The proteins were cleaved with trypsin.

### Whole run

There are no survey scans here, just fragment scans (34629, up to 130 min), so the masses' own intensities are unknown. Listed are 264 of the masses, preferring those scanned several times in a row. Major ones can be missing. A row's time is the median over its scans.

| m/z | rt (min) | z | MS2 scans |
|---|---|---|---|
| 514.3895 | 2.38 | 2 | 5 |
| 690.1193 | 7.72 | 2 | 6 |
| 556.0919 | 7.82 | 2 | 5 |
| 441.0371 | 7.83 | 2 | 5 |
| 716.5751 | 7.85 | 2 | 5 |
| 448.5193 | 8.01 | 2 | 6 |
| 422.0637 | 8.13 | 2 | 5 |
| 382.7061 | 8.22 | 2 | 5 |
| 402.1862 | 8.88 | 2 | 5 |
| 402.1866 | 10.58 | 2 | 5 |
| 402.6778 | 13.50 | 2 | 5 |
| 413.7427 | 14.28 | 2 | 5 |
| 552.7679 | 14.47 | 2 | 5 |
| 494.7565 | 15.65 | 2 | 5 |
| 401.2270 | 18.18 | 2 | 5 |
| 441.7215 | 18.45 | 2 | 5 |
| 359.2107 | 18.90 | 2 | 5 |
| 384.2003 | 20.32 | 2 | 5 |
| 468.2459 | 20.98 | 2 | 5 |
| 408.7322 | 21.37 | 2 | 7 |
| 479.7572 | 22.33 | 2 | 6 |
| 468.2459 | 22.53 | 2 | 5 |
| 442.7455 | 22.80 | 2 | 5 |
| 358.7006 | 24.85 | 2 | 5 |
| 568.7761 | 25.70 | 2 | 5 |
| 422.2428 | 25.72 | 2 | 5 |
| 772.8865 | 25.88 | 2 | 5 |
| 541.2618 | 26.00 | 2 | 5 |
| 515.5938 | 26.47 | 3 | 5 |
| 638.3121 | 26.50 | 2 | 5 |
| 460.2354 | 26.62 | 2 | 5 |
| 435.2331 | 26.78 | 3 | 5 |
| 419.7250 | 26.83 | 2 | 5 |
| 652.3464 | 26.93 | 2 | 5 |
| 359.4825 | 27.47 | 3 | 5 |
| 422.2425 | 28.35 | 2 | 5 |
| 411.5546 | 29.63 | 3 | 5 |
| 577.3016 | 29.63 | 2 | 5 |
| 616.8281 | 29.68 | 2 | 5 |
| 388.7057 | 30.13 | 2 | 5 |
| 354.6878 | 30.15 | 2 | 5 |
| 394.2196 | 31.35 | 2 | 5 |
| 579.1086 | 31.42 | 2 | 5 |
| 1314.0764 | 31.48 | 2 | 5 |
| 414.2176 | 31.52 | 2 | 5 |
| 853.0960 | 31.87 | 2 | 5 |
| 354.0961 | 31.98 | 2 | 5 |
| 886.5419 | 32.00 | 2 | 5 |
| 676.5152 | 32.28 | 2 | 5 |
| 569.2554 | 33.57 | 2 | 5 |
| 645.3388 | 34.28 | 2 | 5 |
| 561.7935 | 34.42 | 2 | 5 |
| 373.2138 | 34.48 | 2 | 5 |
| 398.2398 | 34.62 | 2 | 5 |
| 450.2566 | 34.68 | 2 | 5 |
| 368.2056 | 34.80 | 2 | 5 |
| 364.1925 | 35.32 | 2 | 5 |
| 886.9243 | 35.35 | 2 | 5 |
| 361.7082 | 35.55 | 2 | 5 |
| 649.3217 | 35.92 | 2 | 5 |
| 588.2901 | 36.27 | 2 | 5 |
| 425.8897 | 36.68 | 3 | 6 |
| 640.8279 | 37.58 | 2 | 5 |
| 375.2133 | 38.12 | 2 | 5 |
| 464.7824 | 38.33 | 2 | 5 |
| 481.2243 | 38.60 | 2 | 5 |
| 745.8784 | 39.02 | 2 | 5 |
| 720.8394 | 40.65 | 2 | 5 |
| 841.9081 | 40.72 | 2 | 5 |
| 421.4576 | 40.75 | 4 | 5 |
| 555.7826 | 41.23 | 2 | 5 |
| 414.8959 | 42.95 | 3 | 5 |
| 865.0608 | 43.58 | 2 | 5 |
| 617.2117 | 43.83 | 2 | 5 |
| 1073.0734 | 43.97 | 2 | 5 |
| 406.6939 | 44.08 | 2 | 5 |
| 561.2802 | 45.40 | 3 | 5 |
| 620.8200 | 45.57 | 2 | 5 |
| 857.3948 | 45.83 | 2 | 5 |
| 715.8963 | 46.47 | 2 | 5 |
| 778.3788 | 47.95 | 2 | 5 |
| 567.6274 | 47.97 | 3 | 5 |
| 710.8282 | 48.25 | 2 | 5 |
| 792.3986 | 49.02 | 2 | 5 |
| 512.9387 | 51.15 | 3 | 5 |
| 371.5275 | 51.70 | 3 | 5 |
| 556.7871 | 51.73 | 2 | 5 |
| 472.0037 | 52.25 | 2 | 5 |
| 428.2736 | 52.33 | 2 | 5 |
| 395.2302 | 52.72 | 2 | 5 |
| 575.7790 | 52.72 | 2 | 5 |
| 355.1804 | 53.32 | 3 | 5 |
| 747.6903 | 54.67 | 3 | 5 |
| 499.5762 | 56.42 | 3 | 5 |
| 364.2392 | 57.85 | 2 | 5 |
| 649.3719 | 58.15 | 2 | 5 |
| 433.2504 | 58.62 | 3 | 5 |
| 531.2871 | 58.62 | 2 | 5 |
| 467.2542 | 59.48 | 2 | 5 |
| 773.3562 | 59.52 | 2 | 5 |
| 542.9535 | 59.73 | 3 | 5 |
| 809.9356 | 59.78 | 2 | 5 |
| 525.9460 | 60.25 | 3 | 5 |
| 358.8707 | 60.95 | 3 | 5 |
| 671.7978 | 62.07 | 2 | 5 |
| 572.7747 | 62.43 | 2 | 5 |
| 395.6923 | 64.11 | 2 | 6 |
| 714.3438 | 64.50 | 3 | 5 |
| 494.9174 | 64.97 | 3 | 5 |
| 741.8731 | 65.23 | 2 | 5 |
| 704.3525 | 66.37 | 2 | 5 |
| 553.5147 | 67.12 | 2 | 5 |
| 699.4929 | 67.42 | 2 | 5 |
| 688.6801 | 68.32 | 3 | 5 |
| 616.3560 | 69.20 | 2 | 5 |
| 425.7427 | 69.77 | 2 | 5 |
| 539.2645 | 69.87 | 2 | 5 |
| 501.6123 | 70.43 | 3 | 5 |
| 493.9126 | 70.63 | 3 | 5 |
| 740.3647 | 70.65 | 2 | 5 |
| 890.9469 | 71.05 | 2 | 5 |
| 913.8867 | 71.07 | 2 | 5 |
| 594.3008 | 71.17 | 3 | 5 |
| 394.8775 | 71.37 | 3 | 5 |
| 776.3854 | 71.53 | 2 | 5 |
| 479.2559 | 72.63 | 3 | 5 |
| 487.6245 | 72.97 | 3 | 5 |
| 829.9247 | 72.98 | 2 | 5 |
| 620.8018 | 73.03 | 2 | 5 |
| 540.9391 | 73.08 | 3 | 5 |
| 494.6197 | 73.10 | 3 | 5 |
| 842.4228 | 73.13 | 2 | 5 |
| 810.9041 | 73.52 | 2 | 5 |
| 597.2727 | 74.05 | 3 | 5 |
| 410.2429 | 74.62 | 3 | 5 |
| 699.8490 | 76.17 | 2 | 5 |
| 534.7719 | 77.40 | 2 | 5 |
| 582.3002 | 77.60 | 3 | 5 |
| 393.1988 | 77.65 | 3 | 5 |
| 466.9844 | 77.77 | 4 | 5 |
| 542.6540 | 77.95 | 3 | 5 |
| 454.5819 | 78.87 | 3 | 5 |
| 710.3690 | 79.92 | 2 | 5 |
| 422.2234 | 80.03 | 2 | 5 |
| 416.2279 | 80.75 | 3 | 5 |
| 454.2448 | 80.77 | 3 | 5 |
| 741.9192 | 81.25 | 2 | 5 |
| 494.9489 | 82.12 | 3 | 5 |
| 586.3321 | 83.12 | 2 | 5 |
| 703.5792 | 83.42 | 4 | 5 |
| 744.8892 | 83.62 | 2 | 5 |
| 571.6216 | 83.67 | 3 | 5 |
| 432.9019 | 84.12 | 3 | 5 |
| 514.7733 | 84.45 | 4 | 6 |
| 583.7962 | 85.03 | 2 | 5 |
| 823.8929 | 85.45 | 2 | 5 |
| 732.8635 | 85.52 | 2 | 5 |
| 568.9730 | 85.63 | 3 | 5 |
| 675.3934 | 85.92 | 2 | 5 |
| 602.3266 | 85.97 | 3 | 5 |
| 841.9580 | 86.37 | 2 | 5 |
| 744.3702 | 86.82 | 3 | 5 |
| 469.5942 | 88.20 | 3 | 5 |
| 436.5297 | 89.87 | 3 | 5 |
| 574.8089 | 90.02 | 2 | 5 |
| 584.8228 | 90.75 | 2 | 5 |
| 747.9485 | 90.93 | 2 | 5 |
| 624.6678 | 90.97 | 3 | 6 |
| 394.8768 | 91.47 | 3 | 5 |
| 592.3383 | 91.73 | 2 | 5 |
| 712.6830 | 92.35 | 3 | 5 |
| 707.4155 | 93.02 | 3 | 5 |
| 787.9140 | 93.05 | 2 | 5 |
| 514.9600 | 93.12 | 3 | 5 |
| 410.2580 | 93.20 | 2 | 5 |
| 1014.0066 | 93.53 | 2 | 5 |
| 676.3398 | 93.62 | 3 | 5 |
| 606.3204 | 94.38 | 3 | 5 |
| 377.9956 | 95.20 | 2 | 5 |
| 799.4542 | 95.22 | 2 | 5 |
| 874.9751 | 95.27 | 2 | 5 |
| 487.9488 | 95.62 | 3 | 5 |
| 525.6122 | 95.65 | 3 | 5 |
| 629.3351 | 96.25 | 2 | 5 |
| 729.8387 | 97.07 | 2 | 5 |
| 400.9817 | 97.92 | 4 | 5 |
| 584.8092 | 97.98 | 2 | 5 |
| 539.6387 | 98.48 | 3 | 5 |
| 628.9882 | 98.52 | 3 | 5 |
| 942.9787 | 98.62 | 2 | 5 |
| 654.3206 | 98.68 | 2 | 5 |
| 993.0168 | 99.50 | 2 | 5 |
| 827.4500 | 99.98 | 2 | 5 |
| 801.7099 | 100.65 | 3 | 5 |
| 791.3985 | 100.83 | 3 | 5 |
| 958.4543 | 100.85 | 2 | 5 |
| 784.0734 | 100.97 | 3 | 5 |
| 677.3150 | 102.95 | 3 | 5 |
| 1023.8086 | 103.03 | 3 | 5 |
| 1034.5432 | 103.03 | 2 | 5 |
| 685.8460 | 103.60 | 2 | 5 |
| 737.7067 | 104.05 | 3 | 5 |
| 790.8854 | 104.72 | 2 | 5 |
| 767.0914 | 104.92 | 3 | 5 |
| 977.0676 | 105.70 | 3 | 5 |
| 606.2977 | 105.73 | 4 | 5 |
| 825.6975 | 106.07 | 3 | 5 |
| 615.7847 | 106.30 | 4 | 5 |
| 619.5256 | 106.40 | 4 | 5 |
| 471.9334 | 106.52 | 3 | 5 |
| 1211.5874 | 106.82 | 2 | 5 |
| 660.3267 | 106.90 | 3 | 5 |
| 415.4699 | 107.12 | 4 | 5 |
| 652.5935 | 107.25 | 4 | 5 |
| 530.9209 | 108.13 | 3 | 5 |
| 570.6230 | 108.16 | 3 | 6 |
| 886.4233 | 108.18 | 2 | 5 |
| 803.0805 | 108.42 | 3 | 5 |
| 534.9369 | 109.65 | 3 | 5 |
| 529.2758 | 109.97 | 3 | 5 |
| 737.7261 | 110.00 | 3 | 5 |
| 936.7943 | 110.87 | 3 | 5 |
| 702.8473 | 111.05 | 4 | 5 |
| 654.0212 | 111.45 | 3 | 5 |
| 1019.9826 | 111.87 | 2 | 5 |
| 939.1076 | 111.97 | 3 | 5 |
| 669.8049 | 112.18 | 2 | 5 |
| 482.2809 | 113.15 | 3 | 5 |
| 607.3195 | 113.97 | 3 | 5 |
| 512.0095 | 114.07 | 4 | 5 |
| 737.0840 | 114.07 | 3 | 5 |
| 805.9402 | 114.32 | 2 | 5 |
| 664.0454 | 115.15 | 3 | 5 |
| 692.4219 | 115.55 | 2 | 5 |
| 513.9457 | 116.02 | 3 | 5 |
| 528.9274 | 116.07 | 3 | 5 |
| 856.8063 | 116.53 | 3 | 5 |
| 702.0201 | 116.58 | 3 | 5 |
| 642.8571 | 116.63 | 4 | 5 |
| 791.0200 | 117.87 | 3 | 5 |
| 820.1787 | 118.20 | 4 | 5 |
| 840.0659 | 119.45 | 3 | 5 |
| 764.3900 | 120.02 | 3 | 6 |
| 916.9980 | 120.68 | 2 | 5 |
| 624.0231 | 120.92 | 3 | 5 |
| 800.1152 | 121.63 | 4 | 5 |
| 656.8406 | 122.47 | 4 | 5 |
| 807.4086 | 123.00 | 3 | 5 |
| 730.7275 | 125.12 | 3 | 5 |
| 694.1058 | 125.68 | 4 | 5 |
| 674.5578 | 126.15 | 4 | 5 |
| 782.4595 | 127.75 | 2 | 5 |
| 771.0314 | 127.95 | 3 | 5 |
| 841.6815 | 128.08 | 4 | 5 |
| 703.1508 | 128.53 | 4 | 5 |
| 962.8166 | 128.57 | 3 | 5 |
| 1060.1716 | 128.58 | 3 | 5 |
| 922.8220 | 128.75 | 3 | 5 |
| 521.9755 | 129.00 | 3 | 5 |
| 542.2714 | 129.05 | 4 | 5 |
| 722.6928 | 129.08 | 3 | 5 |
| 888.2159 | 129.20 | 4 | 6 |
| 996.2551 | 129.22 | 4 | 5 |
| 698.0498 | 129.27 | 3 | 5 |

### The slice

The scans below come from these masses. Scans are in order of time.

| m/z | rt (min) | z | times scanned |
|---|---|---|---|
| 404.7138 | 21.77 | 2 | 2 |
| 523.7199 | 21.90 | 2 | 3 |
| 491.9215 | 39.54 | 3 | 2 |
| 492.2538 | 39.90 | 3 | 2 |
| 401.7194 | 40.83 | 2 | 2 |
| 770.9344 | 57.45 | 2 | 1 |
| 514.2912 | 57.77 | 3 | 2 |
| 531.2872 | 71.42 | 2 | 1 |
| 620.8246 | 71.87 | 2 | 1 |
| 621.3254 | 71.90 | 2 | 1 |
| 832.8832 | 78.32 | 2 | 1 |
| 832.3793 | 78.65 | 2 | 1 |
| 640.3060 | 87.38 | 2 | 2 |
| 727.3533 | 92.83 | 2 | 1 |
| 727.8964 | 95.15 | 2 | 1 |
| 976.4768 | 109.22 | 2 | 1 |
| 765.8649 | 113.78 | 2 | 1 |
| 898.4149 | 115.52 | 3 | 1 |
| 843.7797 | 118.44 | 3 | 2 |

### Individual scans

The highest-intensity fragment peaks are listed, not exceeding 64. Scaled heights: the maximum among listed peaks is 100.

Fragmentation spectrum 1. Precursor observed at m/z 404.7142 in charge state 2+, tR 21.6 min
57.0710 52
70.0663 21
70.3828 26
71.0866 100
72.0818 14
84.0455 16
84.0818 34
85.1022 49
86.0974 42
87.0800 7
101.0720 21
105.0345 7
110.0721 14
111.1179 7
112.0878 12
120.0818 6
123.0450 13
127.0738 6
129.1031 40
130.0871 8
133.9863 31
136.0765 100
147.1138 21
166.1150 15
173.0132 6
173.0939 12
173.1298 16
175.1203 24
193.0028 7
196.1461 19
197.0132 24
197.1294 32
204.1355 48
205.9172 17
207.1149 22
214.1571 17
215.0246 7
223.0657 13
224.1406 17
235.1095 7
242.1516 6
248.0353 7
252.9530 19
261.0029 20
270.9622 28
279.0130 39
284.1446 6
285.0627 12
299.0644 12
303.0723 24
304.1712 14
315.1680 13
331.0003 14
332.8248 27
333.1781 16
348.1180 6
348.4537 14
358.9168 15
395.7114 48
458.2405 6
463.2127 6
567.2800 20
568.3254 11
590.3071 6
Likeliest peptide: QLYAEGK 0.85
What each peak is: 84.05 -> immonium E-H2O, 84.08 -> immonium K-NH3, 86.10 -> immonium L/I, 101.07 -> a1, 129.10 -> y1-H2O, 130.09 -> y1-NH3, 136.08 -> immonium Y, 147.11 -> y1, 204.14 -> y2, 214.16 -> a2, 224.14 -> b2-H2O, 242.15 -> b2, 284.14 -> y5++, 315.17 -> y3-H2O, 333.18 -> y3, 395.71 -> p-H2O++, 458.24 -> b4-H2O, 567.28 -> y5

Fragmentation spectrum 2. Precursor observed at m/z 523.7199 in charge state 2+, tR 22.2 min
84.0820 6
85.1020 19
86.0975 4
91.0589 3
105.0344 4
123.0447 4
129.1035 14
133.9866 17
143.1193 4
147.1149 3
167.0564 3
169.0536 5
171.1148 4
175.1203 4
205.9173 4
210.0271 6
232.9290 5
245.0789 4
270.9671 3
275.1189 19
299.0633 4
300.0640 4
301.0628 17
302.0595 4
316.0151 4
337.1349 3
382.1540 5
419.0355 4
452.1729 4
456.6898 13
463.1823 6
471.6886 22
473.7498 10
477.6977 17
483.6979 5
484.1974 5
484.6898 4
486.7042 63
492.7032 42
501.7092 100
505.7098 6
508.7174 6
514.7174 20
Likeliest peptide: unassigned

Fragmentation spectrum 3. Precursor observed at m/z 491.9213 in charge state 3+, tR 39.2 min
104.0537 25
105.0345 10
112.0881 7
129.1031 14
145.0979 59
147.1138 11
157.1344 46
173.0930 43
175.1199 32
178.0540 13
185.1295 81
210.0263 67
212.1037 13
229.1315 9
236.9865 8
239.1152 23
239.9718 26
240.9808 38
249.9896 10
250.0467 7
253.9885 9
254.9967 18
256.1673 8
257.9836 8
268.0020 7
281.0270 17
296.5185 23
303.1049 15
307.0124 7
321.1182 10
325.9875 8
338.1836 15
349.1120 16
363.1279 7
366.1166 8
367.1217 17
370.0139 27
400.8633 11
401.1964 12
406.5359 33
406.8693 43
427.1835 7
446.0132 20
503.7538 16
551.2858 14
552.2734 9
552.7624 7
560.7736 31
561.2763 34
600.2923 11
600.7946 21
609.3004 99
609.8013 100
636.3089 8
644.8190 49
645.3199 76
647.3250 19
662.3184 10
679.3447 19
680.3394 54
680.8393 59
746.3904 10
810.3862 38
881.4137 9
Likeliest peptide: LAAPNTAETSEGRR picked at isotope +1 0.90
What each peak is: 112.09 -> immonium R-NH3, 157.13 -> a2, 175.12 -> y1, 185.13 -> b2, 256.17 -> b3, 406.54 -> y11+++, 406.87 -> y11+++ isotope, 503.75 -> y9++, 551.29 -> b6-NH3, 560.77 -> y10++, 561.28 -> y10++ isotope, 600.29 -> y11-H2O++, 600.79 -> y11-H2O++ isotope, 609.30 -> y11++, 609.80 -> y11++ isotope, 636.31 -> y12-NH3++, 644.82 -> y12++, 645.32 -> y12++ isotope, 680.34 -> y13++, 680.84 -> y13++ isotope

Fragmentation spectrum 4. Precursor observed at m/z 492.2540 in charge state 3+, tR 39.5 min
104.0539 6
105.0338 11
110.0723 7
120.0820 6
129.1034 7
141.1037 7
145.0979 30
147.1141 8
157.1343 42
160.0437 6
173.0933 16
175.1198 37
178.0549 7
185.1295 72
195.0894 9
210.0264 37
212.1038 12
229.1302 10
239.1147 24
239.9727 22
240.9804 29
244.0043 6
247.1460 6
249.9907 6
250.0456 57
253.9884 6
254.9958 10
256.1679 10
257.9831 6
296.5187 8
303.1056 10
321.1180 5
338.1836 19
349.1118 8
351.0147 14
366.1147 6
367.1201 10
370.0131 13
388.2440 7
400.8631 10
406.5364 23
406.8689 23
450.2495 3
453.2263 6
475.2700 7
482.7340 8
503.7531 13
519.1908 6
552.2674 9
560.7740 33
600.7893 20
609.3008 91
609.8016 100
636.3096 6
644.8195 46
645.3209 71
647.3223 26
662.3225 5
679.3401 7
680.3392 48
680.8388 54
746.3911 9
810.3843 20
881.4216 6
Likeliest peptide: LAAPNTAETSEGRR picked at isotope +2 0.99
What each peak is: 157.13 -> a2, 175.12 -> y1, 185.13 -> b2, 256.17 -> b3, 388.24 -> y3, 406.54 -> y11+++, 406.87 -> y11+++ isotope, 453.23 -> y8++, 503.75 -> y9++, 560.77 -> y10++, 600.79 -> y11-NH3++, 609.30 -> y11++, 609.80 -> y11++ isotope, 636.31 -> y12-NH3++, 644.82 -> y12++, 645.32 -> y12++ isotope, 680.34 -> y13++, 680.84 -> y13++ isotope

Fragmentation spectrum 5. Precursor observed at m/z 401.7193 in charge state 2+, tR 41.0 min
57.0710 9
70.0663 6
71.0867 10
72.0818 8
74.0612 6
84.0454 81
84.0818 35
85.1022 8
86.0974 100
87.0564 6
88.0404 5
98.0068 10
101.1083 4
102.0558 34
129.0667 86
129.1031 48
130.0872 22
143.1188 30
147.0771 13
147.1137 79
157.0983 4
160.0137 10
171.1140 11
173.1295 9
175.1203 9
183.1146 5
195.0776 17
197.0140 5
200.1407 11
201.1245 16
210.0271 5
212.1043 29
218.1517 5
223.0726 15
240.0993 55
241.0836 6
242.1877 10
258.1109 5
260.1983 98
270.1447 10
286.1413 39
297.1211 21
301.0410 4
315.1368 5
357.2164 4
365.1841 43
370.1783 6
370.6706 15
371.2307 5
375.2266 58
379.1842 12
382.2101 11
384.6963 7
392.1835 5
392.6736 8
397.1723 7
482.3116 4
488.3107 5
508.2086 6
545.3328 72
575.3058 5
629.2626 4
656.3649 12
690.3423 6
Likeliest peptide: EQGIDLK 0.90
What each peak is: 84.05 -> immonium E-H2O, 84.08 -> immonium K-NH3, 86.10 -> immonium L/I, 88.04 -> immonium D, 101.11 -> immonium K, 102.06 -> a1, 129.10 -> y1-H2O, 130.09 -> y1-NH3, 143.12 -> internal GI-CO, 147.11 -> y1, 171.11 -> internal GI, 240.10 -> b2-H2O, 241.08 -> b2-NH3, 242.19 -> y2-H2O, 258.11 -> b2, 260.20 -> y2, 286.14 -> internal GID, 297.12 -> b3-H2O, 357.22 -> y3-H2O, 375.23 -> y3, 488.31 -> y4, 545.33 -> y5, 656.36 -> y6-NH3

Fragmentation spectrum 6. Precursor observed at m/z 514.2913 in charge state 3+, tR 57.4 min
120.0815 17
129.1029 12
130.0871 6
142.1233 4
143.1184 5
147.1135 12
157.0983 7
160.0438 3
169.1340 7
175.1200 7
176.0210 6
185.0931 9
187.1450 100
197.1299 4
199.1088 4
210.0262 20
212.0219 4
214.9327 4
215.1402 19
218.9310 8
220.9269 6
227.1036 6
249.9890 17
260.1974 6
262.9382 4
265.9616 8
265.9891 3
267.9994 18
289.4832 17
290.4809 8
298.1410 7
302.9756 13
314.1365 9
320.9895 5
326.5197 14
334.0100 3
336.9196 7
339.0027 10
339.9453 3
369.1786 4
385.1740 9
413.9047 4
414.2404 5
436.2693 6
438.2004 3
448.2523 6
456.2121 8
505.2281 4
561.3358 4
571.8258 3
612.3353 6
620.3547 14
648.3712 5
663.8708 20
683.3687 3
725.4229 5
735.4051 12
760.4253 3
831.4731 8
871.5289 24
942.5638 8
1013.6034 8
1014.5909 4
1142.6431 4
Likeliest peptide: TISPEAAPDKATVIK 0.99
What each peak is: 129.10 -> y1-H2O, 130.09 -> y1-NH3, 147.11 -> y1, 187.15 -> a2, 197.13 -> b2-H2O, 215.14 -> b2, 260.20 -> y2, 298.14 -> internal PEA, 314.14 -> internal SPE, 369.18 -> internal PEAA, 385.17 -> internal SPEA, 413.90 -> y12+++, 414.24 -> y12+++ isotope, 436.27 -> y8++, 571.83 -> y11++, 612.34 -> internal PDKATV, 620.35 -> y12++, 663.87 -> y13++, 871.53 -> y8, 942.56 -> y9, 1013.60 -> y10, 1142.64 -> y11

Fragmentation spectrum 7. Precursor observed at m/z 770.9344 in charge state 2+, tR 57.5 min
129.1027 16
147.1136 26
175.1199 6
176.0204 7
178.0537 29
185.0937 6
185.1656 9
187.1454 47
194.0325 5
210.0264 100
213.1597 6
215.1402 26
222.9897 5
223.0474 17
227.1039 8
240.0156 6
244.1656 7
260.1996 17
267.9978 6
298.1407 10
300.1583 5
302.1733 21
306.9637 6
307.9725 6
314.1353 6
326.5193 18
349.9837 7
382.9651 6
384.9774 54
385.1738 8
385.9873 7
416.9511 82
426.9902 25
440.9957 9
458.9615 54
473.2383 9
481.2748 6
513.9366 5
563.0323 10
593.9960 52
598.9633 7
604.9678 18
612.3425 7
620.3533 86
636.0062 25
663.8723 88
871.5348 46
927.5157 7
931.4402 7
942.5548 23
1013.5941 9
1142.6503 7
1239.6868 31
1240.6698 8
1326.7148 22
The same neutral mass as scan 6, in a different charge state and at about the same time. The peaks in common include that scan's y1, y2, y8, y9, y10, y11, y12++ and y13++.
Likeliest peptide: TISPEAAPDKATVIK 0.99
What each peak is: 129.10 -> y1-H2O, 147.11 -> y1, 187.15 -> a2, 215.14 -> b2, 260.20 -> y2, 298.14 -> internal PEA, 302.17 -> b3, 314.14 -> internal SPE, 385.17 -> internal SPEA, 612.34 -> internal PDKATV, 620.35 -> y12++, 663.87 -> y13++, 871.53 -> y8, 942.55 -> y9, 1013.59 -> y10, 1142.65 -> y11, 1239.69 -> y12, 1326.71 -> y13

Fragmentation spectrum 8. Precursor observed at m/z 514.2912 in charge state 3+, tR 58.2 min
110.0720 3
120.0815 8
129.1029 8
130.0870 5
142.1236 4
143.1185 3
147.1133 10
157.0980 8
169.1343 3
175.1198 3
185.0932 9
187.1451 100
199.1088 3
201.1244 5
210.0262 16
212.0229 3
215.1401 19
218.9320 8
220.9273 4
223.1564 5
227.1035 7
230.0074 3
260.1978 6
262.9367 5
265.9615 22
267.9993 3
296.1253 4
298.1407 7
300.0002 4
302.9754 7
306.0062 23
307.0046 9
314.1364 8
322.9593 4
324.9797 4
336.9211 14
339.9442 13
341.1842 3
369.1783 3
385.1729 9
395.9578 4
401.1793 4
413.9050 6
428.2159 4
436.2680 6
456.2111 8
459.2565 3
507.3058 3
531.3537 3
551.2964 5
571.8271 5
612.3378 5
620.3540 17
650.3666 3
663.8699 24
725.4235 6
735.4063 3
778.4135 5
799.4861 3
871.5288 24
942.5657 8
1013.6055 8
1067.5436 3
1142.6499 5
The same precursor as scan 6. The peaks in common include that scan's y8++, y9, y10, y11, y11++, y12++, y12+++ and y13++.
Likeliest peptide: TISPEAAPDKATVIK 0.99
What each peak is: 129.10 -> y1-H2O, 130.09 -> y1-NH3, 147.11 -> y1, 157.10 -> internal SP-CO, 185.09 -> internal SP, 187.15 -> a2, 199.11 -> internal PE-CO, 201.12 -> internal IS, 215.14 -> b2, 227.10 -> internal PE, 260.20 -> y2, 296.13 -> internal SPE-H2O, 298.14 -> internal PEA, 314.14 -> internal SPE, 341.18 -> internal PDK, 369.18 -> internal PEAA, 385.17 -> internal SPEA, 413.91 -> y12+++, 436.27 -> y8++, 507.31 -> y10++, 531.35 -> y5, 571.83 -> y11++, 612.34 -> internal PDKATV, 620.35 -> y12++, 663.87 -> y13++, 871.53 -> y8, 942.57 -> y9, 1013.61 -> y10, 1142.65 -> y11

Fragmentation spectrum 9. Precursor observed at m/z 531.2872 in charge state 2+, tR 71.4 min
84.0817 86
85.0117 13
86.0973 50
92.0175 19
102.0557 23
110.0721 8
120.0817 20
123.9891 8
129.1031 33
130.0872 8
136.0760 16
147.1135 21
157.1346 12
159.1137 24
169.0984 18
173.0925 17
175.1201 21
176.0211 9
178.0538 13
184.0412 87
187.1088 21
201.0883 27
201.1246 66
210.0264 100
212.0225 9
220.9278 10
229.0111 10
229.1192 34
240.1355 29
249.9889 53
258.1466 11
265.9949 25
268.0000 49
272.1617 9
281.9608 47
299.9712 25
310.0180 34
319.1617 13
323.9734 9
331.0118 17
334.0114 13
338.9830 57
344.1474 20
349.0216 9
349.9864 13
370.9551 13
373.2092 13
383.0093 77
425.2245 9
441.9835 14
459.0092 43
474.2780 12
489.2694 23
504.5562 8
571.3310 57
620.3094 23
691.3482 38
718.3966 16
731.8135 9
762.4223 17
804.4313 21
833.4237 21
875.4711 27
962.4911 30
Likeliest peptide: VSALAMGLGDK 0.99
What each peak is: 84.08 -> immonium K-NH3, 86.10 -> immonium L/I, 129.10 -> y1-H2O, 130.09 -> y1-NH3, 147.11 -> y1, 159.11 -> a2, 169.10 -> b2-H2O, 187.11 -> b2, 240.14 -> b3-H2O, 258.15 -> b3, 272.16 -> internal SAL, 319.16 -> y3, 489.27 -> y5, 620.31 -> y6, 691.35 -> y7, 804.43 -> y8, 875.47 -> y9

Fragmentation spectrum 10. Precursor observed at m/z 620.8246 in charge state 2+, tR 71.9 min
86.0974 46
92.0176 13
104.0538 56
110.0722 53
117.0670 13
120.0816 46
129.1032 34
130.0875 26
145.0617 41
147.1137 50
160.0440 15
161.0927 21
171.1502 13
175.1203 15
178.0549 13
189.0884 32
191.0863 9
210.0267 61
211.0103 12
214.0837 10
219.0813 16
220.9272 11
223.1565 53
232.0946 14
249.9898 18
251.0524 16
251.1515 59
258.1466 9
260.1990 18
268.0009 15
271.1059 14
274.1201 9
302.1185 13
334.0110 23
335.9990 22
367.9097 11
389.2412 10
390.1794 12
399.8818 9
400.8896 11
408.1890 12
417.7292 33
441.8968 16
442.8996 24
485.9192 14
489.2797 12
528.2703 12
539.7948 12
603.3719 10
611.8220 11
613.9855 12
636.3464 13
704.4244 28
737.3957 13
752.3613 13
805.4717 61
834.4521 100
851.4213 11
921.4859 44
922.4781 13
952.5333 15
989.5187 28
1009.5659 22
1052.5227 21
Likeliest peptide: SGSGFTTETILK 0.99
What each peak is: 86.10 -> immonium L/I, 117.07 -> a2, 120.08 -> immonium F, 129.10 -> y1-H2O, 130.09 -> y1-NH3, 145.06 -> b2, 147.11 -> y1, 214.08 -> b3-H2O, 232.09 -> b3, 260.20 -> y2, 271.11 -> b4-H2O, 539.79 -> y10-H2O++, 603.37 -> y5, 611.82 -> p-H2O++, 704.42 -> y6, 805.47 -> y7, 952.53 -> y8, 1009.57 -> y9

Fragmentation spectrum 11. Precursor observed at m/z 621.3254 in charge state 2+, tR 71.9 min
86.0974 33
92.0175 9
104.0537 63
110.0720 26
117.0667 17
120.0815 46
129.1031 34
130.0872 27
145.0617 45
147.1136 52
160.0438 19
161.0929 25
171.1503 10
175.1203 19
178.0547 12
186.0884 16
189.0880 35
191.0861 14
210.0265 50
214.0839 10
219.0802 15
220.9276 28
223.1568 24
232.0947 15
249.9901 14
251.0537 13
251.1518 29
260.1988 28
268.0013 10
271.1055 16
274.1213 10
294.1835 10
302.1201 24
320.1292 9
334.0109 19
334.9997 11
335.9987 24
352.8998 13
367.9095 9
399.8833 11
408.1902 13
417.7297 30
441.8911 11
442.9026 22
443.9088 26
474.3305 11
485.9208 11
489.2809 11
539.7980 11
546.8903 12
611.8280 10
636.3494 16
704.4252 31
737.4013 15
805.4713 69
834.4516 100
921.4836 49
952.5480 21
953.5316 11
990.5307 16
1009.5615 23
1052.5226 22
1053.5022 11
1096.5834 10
Likeliest peptide: SGSGFTTETILK picked at isotope +1 0.99
What each peak is: 86.10 -> immonium L/I, 117.07 -> a2, 120.08 -> immonium F, 129.10 -> y1-H2O, 130.09 -> y1-NH3, 145.06 -> b2, 147.11 -> y1, 214.08 -> b3-H2O, 232.09 -> b3, 260.20 -> y2, 271.11 -> b4-H2O, 474.33 -> y4, 539.80 -> y10-H2O++, 611.83 -> p-H2O++, 704.43 -> y6, 805.47 -> y7, 952.55 -> y8, 1009.56 -> y9, 1096.58 -> y10

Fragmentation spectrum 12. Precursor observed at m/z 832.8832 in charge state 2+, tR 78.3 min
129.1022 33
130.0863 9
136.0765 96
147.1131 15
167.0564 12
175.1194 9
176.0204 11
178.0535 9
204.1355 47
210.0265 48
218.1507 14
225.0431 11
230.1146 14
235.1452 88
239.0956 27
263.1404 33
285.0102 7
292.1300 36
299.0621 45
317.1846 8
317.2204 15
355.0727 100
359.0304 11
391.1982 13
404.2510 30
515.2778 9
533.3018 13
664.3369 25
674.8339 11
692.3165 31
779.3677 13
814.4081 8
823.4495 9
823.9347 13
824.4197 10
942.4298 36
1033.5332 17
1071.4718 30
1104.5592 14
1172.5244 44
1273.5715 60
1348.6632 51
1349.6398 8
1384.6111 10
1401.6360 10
Likeliest peptide: VYQTTEYDMESIGK picked at isotope +1 0.99
What each peak is: 129.10 -> y1-H2O, 130.09 -> y1-NH3, 136.08 -> immonium Y, 147.11 -> y1, 204.14 -> y2, 230.11 -> internal QT, 235.15 -> a2, 263.14 -> b2, 292.13 -> internal YQ, 317.22 -> y3, 391.20 -> b3, 404.25 -> y4, 515.28 -> y5-H2O, 533.30 -> y5, 664.34 -> y6, 692.32 -> y12-H2O++, 779.37 -> y7, 942.43 -> y8, 1071.47 -> y9, 1172.52 -> y10, 1273.57 -> y11, 1384.61 -> y12-NH3, 1401.64 -> y12

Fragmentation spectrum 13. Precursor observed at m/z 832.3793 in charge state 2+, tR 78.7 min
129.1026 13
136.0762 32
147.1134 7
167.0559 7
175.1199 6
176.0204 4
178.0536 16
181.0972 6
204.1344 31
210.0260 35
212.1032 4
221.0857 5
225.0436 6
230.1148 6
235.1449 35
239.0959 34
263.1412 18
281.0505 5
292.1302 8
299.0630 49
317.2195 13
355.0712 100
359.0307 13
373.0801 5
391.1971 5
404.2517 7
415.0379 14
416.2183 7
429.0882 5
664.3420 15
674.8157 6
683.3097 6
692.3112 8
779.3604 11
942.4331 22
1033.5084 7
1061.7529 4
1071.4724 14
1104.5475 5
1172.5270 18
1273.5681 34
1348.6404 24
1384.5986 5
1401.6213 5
Likeliest peptide: VYQTTEYDMESIGK 0.99
What each peak is: 129.10 -> y1-H2O, 136.08 -> immonium Y, 147.11 -> y1, 204.13 -> y2, 212.10 -> internal QT-H2O, 230.11 -> internal QT, 235.14 -> a2, 263.14 -> b2, 292.13 -> internal YQ, 317.22 -> y3, 391.20 -> b3, 404.25 -> y4, 664.34 -> y6, 692.31 -> y12-H2O++, 779.36 -> y7, 942.43 -> y8, 1071.47 -> y9, 1172.53 -> y10, 1273.57 -> y11, 1384.60 -> y12-NH3, 1401.62 -> y12

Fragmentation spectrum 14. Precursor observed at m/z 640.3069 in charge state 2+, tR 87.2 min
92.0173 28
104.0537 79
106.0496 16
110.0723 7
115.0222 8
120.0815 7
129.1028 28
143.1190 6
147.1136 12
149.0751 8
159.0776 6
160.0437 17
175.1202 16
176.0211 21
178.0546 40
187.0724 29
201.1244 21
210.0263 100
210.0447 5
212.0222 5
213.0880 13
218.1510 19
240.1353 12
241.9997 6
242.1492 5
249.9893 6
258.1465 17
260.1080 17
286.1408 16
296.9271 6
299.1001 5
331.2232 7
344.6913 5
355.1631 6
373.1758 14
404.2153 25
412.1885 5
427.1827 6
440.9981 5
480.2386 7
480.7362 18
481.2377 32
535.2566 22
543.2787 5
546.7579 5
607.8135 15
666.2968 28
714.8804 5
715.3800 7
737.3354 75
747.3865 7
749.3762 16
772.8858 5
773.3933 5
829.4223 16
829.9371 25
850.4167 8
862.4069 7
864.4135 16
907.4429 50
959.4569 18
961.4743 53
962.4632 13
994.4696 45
Likeliest peptide: GDLSGIAMMGEAK 0.99
What each peak is: 104.05 -> immonium M, 129.10 -> y1-H2O, 147.11 -> y1, 201.12 -> y2-NH3, 218.15 -> y2, 242.15 -> internal GIA, 258.15 -> a3, 286.14 -> b3, 355.16 -> b4-H2O, 373.18 -> b4, 404.22 -> y4, 412.19 -> b5-H2O, 535.26 -> y5, 543.28 -> b6, 666.30 -> y6, 737.34 -> y7, 850.42 -> y8, 907.44 -> y9, 994.47 -> y10

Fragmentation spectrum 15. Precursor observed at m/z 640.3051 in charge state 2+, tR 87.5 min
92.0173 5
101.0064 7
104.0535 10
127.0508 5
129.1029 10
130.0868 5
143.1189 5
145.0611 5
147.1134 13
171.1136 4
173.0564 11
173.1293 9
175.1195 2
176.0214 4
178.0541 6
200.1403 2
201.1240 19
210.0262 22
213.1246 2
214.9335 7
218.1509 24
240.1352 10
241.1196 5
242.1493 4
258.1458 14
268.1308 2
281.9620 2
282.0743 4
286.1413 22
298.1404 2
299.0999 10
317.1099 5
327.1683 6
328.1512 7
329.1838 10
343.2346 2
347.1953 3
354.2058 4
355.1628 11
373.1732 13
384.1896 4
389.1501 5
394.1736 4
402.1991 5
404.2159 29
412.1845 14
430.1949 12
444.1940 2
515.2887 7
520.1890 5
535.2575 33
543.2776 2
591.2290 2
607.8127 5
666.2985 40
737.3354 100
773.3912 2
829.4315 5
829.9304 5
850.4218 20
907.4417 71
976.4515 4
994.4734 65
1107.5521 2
Same precursor as scan 14 and at about the same time. Recurring here: scan 14's y2, y4, y5, y6, y7, y8, y9 and y10.
Likeliest peptide: GDLSGIAMMGEAK 0.99
What each peak is: 104.05 -> immonium M, 129.10 -> y1-H2O, 130.09 -> y1-NH3, 143.12 -> internal GI-CO, 145.06 -> a2, 147.11 -> y1, 171.11 -> internal GI, 173.06 -> b2, 200.14 -> y2-H2O, 201.12 -> y2-NH3, 218.15 -> y2, 242.15 -> internal GIA, 258.15 -> a3, 268.13 -> b3-H2O, 286.14 -> b3, 329.18 -> y3-H2O, 347.20 -> y3, 355.16 -> b4-H2O, 373.17 -> b4, 389.15 -> internal MGEA, 402.20 -> a5, 404.22 -> y4, 412.18 -> b5-H2O, 430.19 -> b5, 515.29 -> a6, 535.26 -> y5, 543.28 -> b6, 666.30 -> y6, 737.34 -> y7, 850.42 -> y8, 907.44 -> y9, 994.47 -> y10, 1107.55 -> y11

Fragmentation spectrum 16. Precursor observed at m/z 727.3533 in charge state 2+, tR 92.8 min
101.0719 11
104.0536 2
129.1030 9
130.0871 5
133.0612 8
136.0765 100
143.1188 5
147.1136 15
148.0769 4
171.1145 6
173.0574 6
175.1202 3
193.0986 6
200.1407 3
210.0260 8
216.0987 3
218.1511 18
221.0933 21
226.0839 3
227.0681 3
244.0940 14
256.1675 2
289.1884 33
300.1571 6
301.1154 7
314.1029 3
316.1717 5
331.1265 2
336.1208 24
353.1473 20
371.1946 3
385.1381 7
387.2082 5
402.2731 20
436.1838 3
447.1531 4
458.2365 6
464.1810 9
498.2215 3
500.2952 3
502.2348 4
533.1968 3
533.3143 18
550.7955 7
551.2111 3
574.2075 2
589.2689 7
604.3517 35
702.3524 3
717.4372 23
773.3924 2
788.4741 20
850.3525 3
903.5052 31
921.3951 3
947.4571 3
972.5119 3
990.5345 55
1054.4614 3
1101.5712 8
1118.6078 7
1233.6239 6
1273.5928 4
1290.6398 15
Likeliest peptide: YGDQSDALAMIAAK 0.99
What each peak is: 101.07 -> immonium Q, 104.05 -> immonium M, 129.10 -> y1-H2O, 130.09 -> y1-NH3, 136.08 -> immonium Y, 147.11 -> y1, 173.06 -> internal GD, 193.10 -> a2, 200.14 -> y2-H2O, 216.10 -> internal QS, 218.15 -> y2, 221.09 -> b2, 244.09 -> internal DQ, 256.17 -> internal ALA, 289.19 -> y3, 300.16 -> internal DAL, 301.12 -> internal GDQ, 316.17 -> internal LAM, 331.13 -> internal DQS, 336.12 -> b3, 371.19 -> internal DALA, 387.21 -> internal ALAM, 402.27 -> y4, 436.18 -> a4, 447.15 -> b4-NH3, 464.18 -> b4, 533.20 -> b5-H2O, 533.31 -> y5, 550.80 -> y11-H2O++, 551.21 -> b5, 604.35 -> y6, 717.44 -> y7, 788.47 -> y8, 903.51 -> y9, 921.40 -> b9, 990.53 -> y10, 1101.57 -> y11-NH3, 1233.62 -> y12, 1290.64 -> y13

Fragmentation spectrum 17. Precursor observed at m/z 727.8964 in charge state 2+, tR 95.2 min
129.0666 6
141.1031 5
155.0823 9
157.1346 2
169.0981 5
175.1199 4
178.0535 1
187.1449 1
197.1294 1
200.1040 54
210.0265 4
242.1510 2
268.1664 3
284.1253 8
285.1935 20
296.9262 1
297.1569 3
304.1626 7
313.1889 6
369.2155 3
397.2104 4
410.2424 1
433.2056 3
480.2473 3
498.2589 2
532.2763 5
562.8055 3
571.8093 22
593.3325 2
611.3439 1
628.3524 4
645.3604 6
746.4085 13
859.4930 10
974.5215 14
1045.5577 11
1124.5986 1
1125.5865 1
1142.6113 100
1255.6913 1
Likeliest peptide: AGALPADLTIVEER 0.99
What each peak is: 129.07 -> b2, 141.10 -> internal PA-CO, 169.10 -> internal PA, 175.12 -> y1, 200.10 -> b3, 242.15 -> internal GAL, 284.13 -> internal PAD, 285.19 -> a4, 304.16 -> y2, 313.19 -> b4, 397.21 -> internal LPAD, 410.24 -> b5, 433.21 -> y3, 498.26 -> internal PADLT, 532.28 -> y4, 562.81 -> y10-H2O++, 571.81 -> y10++, 611.34 -> internal PADLTI, 628.35 -> y11++, 645.36 -> y5, 746.41 -> y6, 859.49 -> y7, 974.52 -> y8, 1045.56 -> y9, 1124.60 -> y10-H2O, 1125.59 -> y10-NH3, 1142.61 -> y10, 1255.69 -> y11

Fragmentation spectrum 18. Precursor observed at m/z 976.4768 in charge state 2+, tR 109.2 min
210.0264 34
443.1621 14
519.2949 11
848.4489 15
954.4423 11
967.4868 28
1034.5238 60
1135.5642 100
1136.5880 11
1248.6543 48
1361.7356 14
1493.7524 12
Likeliest peptide: QAMEMLLTGETIDATTAR 0.90
What each peak is: 443.16 -> b4-NH3, 519.29 -> y5, 848.45 -> y8, 967.49 -> p-H2O++, 1034.52 -> y10, 1135.56 -> y11, 1248.65 -> y12, 1361.74 -> y13

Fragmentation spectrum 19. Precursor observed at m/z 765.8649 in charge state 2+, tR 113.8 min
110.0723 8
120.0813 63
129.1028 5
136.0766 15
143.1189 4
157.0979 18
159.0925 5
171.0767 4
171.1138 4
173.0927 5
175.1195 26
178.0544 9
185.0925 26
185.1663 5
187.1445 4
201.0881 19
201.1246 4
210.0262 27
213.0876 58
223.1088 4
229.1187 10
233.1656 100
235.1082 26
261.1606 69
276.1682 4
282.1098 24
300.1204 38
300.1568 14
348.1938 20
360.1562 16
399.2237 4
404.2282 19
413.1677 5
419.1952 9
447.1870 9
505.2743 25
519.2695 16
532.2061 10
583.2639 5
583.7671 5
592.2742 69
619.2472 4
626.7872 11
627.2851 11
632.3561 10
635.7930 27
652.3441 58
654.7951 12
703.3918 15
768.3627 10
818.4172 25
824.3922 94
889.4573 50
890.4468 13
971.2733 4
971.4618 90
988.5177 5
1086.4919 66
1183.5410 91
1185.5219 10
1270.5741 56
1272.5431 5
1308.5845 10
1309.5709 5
Likeliest peptide: LFSPDFGDFTGATR 0.99
What each peak is: 120.08 -> immonium F, 157.10 -> internal SP-CO, 173.09 -> internal AT, 175.12 -> y1, 185.09 -> internal SP, 213.09 -> internal PD, 233.17 -> a2, 235.11 -> internal FS, 261.16 -> b2, 276.17 -> y2, 282.11 -> internal SPD-H2O, 300.12 -> internal SPD, 348.19 -> b3, 360.16 -> internal PDF, 404.23 -> y4, 447.19 -> internal FSPD, 505.27 -> y5, 532.21 -> internal PDFGD, 583.26 -> y11-H2O++, 583.77 -> y11-NH3++, 592.27 -> y11++, 626.79 -> y12-H2O++, 627.29 -> y12-H2O++ isotope, 635.79 -> y12++, 652.34 -> y6, 824.39 -> y8, 971.46 -> y9, 1086.49 -> y10, 1183.54 -> y11, 1270.57 -> y12

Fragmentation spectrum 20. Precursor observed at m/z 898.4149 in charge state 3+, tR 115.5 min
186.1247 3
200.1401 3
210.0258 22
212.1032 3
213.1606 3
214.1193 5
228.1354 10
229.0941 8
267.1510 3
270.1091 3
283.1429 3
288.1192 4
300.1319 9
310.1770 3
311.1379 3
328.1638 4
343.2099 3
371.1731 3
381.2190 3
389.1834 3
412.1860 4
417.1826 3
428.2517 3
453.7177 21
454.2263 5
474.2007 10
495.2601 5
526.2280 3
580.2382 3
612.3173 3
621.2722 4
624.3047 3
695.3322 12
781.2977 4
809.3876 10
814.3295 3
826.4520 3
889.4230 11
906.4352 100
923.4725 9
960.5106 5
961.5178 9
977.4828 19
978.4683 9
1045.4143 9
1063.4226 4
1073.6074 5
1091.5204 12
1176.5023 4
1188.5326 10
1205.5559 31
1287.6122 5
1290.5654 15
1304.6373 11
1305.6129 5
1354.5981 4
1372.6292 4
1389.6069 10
Likeliest peptide: EGTFGFC[+57.0215]YTLNVVNNAPNAENAYK 0.99
What each peak is: 186.12 -> internal NV-CO, 200.14 -> internal LN-CO, 212.10 -> internal PN, 214.12 -> internal NV, 228.14 -> internal LN, 229.09 -> internal NN, 270.11 -> b3-H2O, 283.14 -> internal NAP, 288.12 -> b3, 300.13 -> internal NNA, 310.18 -> y2, 328.16 -> internal VNN, 381.22 -> y3, 412.19 -> internal PNAE, 417.18 -> b4-H2O, 428.25 -> internal TLNV, 453.72 -> y8++, 474.20 -> b5-H2O, 495.26 -> y4, 526.23 -> internal PNAEN, 621.27 -> b6-H2O, 624.30 -> y5, 695.33 -> y6, 781.30 -> b7-H2O, 809.39 -> y7, 906.44 -> y8, 977.48 -> y9, 1045.41 -> b9-H2O, 1063.42 -> b9, 1091.52 -> y10, 1176.50 -> b10, 1188.53 -> y11-NH3, 1205.56 -> y11, 1287.61 -> y12-NH3, 1290.57 -> b11, 1304.64 -> y12, 1389.61 -> b12

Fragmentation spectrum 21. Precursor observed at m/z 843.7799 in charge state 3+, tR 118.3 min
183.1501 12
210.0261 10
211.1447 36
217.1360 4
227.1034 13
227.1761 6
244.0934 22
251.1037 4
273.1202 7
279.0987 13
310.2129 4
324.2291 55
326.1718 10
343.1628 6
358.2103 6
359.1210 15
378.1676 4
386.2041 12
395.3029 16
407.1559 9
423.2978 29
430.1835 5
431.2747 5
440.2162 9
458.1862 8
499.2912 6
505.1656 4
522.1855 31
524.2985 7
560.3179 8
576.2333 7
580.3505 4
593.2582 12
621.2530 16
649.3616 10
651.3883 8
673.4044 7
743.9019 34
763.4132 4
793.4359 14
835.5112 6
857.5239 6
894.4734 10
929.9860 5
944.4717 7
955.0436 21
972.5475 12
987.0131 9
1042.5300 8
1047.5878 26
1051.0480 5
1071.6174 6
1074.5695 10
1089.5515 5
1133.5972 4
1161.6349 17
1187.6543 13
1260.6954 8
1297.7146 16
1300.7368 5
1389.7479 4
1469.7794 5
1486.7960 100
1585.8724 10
Likeliest peptide: YDQDVPLIVPEVNPDAIAGFTKK 0.99
What each peak is: 183.15 -> internal PL-CO, 211.14 -> internal PL, 227.10 -> internal PE, 227.18 -> internal LI, 244.09 -> internal DQ, 251.10 -> a2, 279.10 -> b2, 310.21 -> internal VPL, 324.23 -> internal PLI, 326.17 -> internal VPE, 343.16 -> internal QDV, 359.12 -> internal DQD, 407.16 -> b3, 423.30 -> internal VPLI, 440.22 -> internal QDVP, 505.17 -> b4-NH3, 522.19 -> b4, 524.30 -> y10++, 580.35 -> y5, 593.26 -> a5, 621.25 -> b5, 651.39 -> y6, 743.90 -> y14++, 793.44 -> y15++, 835.51 -> y8, 944.47 -> b8, 955.04 -> y18++, 1047.59 -> y10, 1161.63 -> y11, 1260.70 -> y12, 1389.75 -> y13, 1469.78 -> y14-NH3, 1486.80 -> y14, 1585.87 -> y15

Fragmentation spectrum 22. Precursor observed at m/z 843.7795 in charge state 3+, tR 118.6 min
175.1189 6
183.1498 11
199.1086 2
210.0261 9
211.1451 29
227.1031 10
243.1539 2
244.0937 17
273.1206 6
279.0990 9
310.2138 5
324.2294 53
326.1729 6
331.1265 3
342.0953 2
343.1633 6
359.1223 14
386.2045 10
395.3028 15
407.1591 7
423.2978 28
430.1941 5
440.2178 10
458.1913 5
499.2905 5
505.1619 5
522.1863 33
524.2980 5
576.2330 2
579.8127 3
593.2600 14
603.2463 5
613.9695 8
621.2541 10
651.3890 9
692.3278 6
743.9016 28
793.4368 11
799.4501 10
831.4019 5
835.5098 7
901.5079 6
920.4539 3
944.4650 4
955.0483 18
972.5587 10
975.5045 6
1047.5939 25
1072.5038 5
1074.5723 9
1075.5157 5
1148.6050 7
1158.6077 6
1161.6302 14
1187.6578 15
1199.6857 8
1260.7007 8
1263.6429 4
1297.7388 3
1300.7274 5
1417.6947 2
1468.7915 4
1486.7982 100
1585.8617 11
Same precursor as scan 21 and at about the same time. Recurring here: that scan's y10++, y11, y12, y14, y14++, y15, y15++ and y18++.
Likeliest peptide: YDQDVPLIVPEVNPDAIAGFTKK 0.99
What each peak is: 183.15 -> internal PL-CO, 199.11 -> internal PE-CO, 211.15 -> internal PL, 227.10 -> internal PE, 244.09 -> internal DQ, 279.10 -> b2, 310.21 -> internal VPL, 324.23 -> internal PLI, 326.17 -> internal VPE, 343.16 -> internal QDV, 359.12 -> internal DQD, 407.16 -> b3, 423.30 -> internal VPLI, 440.22 -> internal QDVP, 458.19 -> internal DQDV, 505.16 -> b4-NH3, 522.19 -> b4, 524.30 -> y10++, 593.26 -> a5, 603.25 -> b5-H2O, 621.25 -> b5, 651.39 -> y6, 743.90 -> y14++, 793.44 -> y15++, 835.51 -> y8, 955.05 -> y18++, 1047.59 -> y10, 1161.63 -> y11, 1260.70 -> y12, 1468.79 -> y14-H2O, 1486.80 -> y14, 1585.86 -> y15

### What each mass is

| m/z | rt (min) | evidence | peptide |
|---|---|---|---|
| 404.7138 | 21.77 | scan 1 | QLYAEGK |
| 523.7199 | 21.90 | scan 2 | unlabelled |
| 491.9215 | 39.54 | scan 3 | LAAPNTAETSEGRR picked at isotope +1 |
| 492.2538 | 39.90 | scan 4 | LAAPNTAETSEGRR picked at isotope +2 |
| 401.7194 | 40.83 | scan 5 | EQGIDLK |
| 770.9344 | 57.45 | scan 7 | TISPEAAPDKATVIK |
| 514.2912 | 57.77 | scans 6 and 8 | TISPEAAPDKATVIK |
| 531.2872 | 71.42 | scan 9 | VSALAMGLGDK |
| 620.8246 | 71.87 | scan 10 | SGSGFTTETILK |
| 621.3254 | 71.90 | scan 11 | SGSGFTTETILK picked at isotope +1 |
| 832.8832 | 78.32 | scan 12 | VYQTTEYDMESIGK picked at isotope +1 |
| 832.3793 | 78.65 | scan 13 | VYQTTEYDMESIGK |
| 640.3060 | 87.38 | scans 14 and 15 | GDLSGIAMMGEAK |
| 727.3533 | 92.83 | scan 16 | YGDQSDALAMIAAK |
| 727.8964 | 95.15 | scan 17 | AGALPADLTIVEER |
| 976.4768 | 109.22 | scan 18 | QAMEMLLTGETIDATTAR |
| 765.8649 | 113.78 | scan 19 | LFSPDFGDFTGATR |
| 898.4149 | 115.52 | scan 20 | EGTFGFC[+57.0215]YTLNVVNNAPNAENAYK |
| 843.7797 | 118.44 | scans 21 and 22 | YDQDVPLIVPEVNPDAIAGFTKK |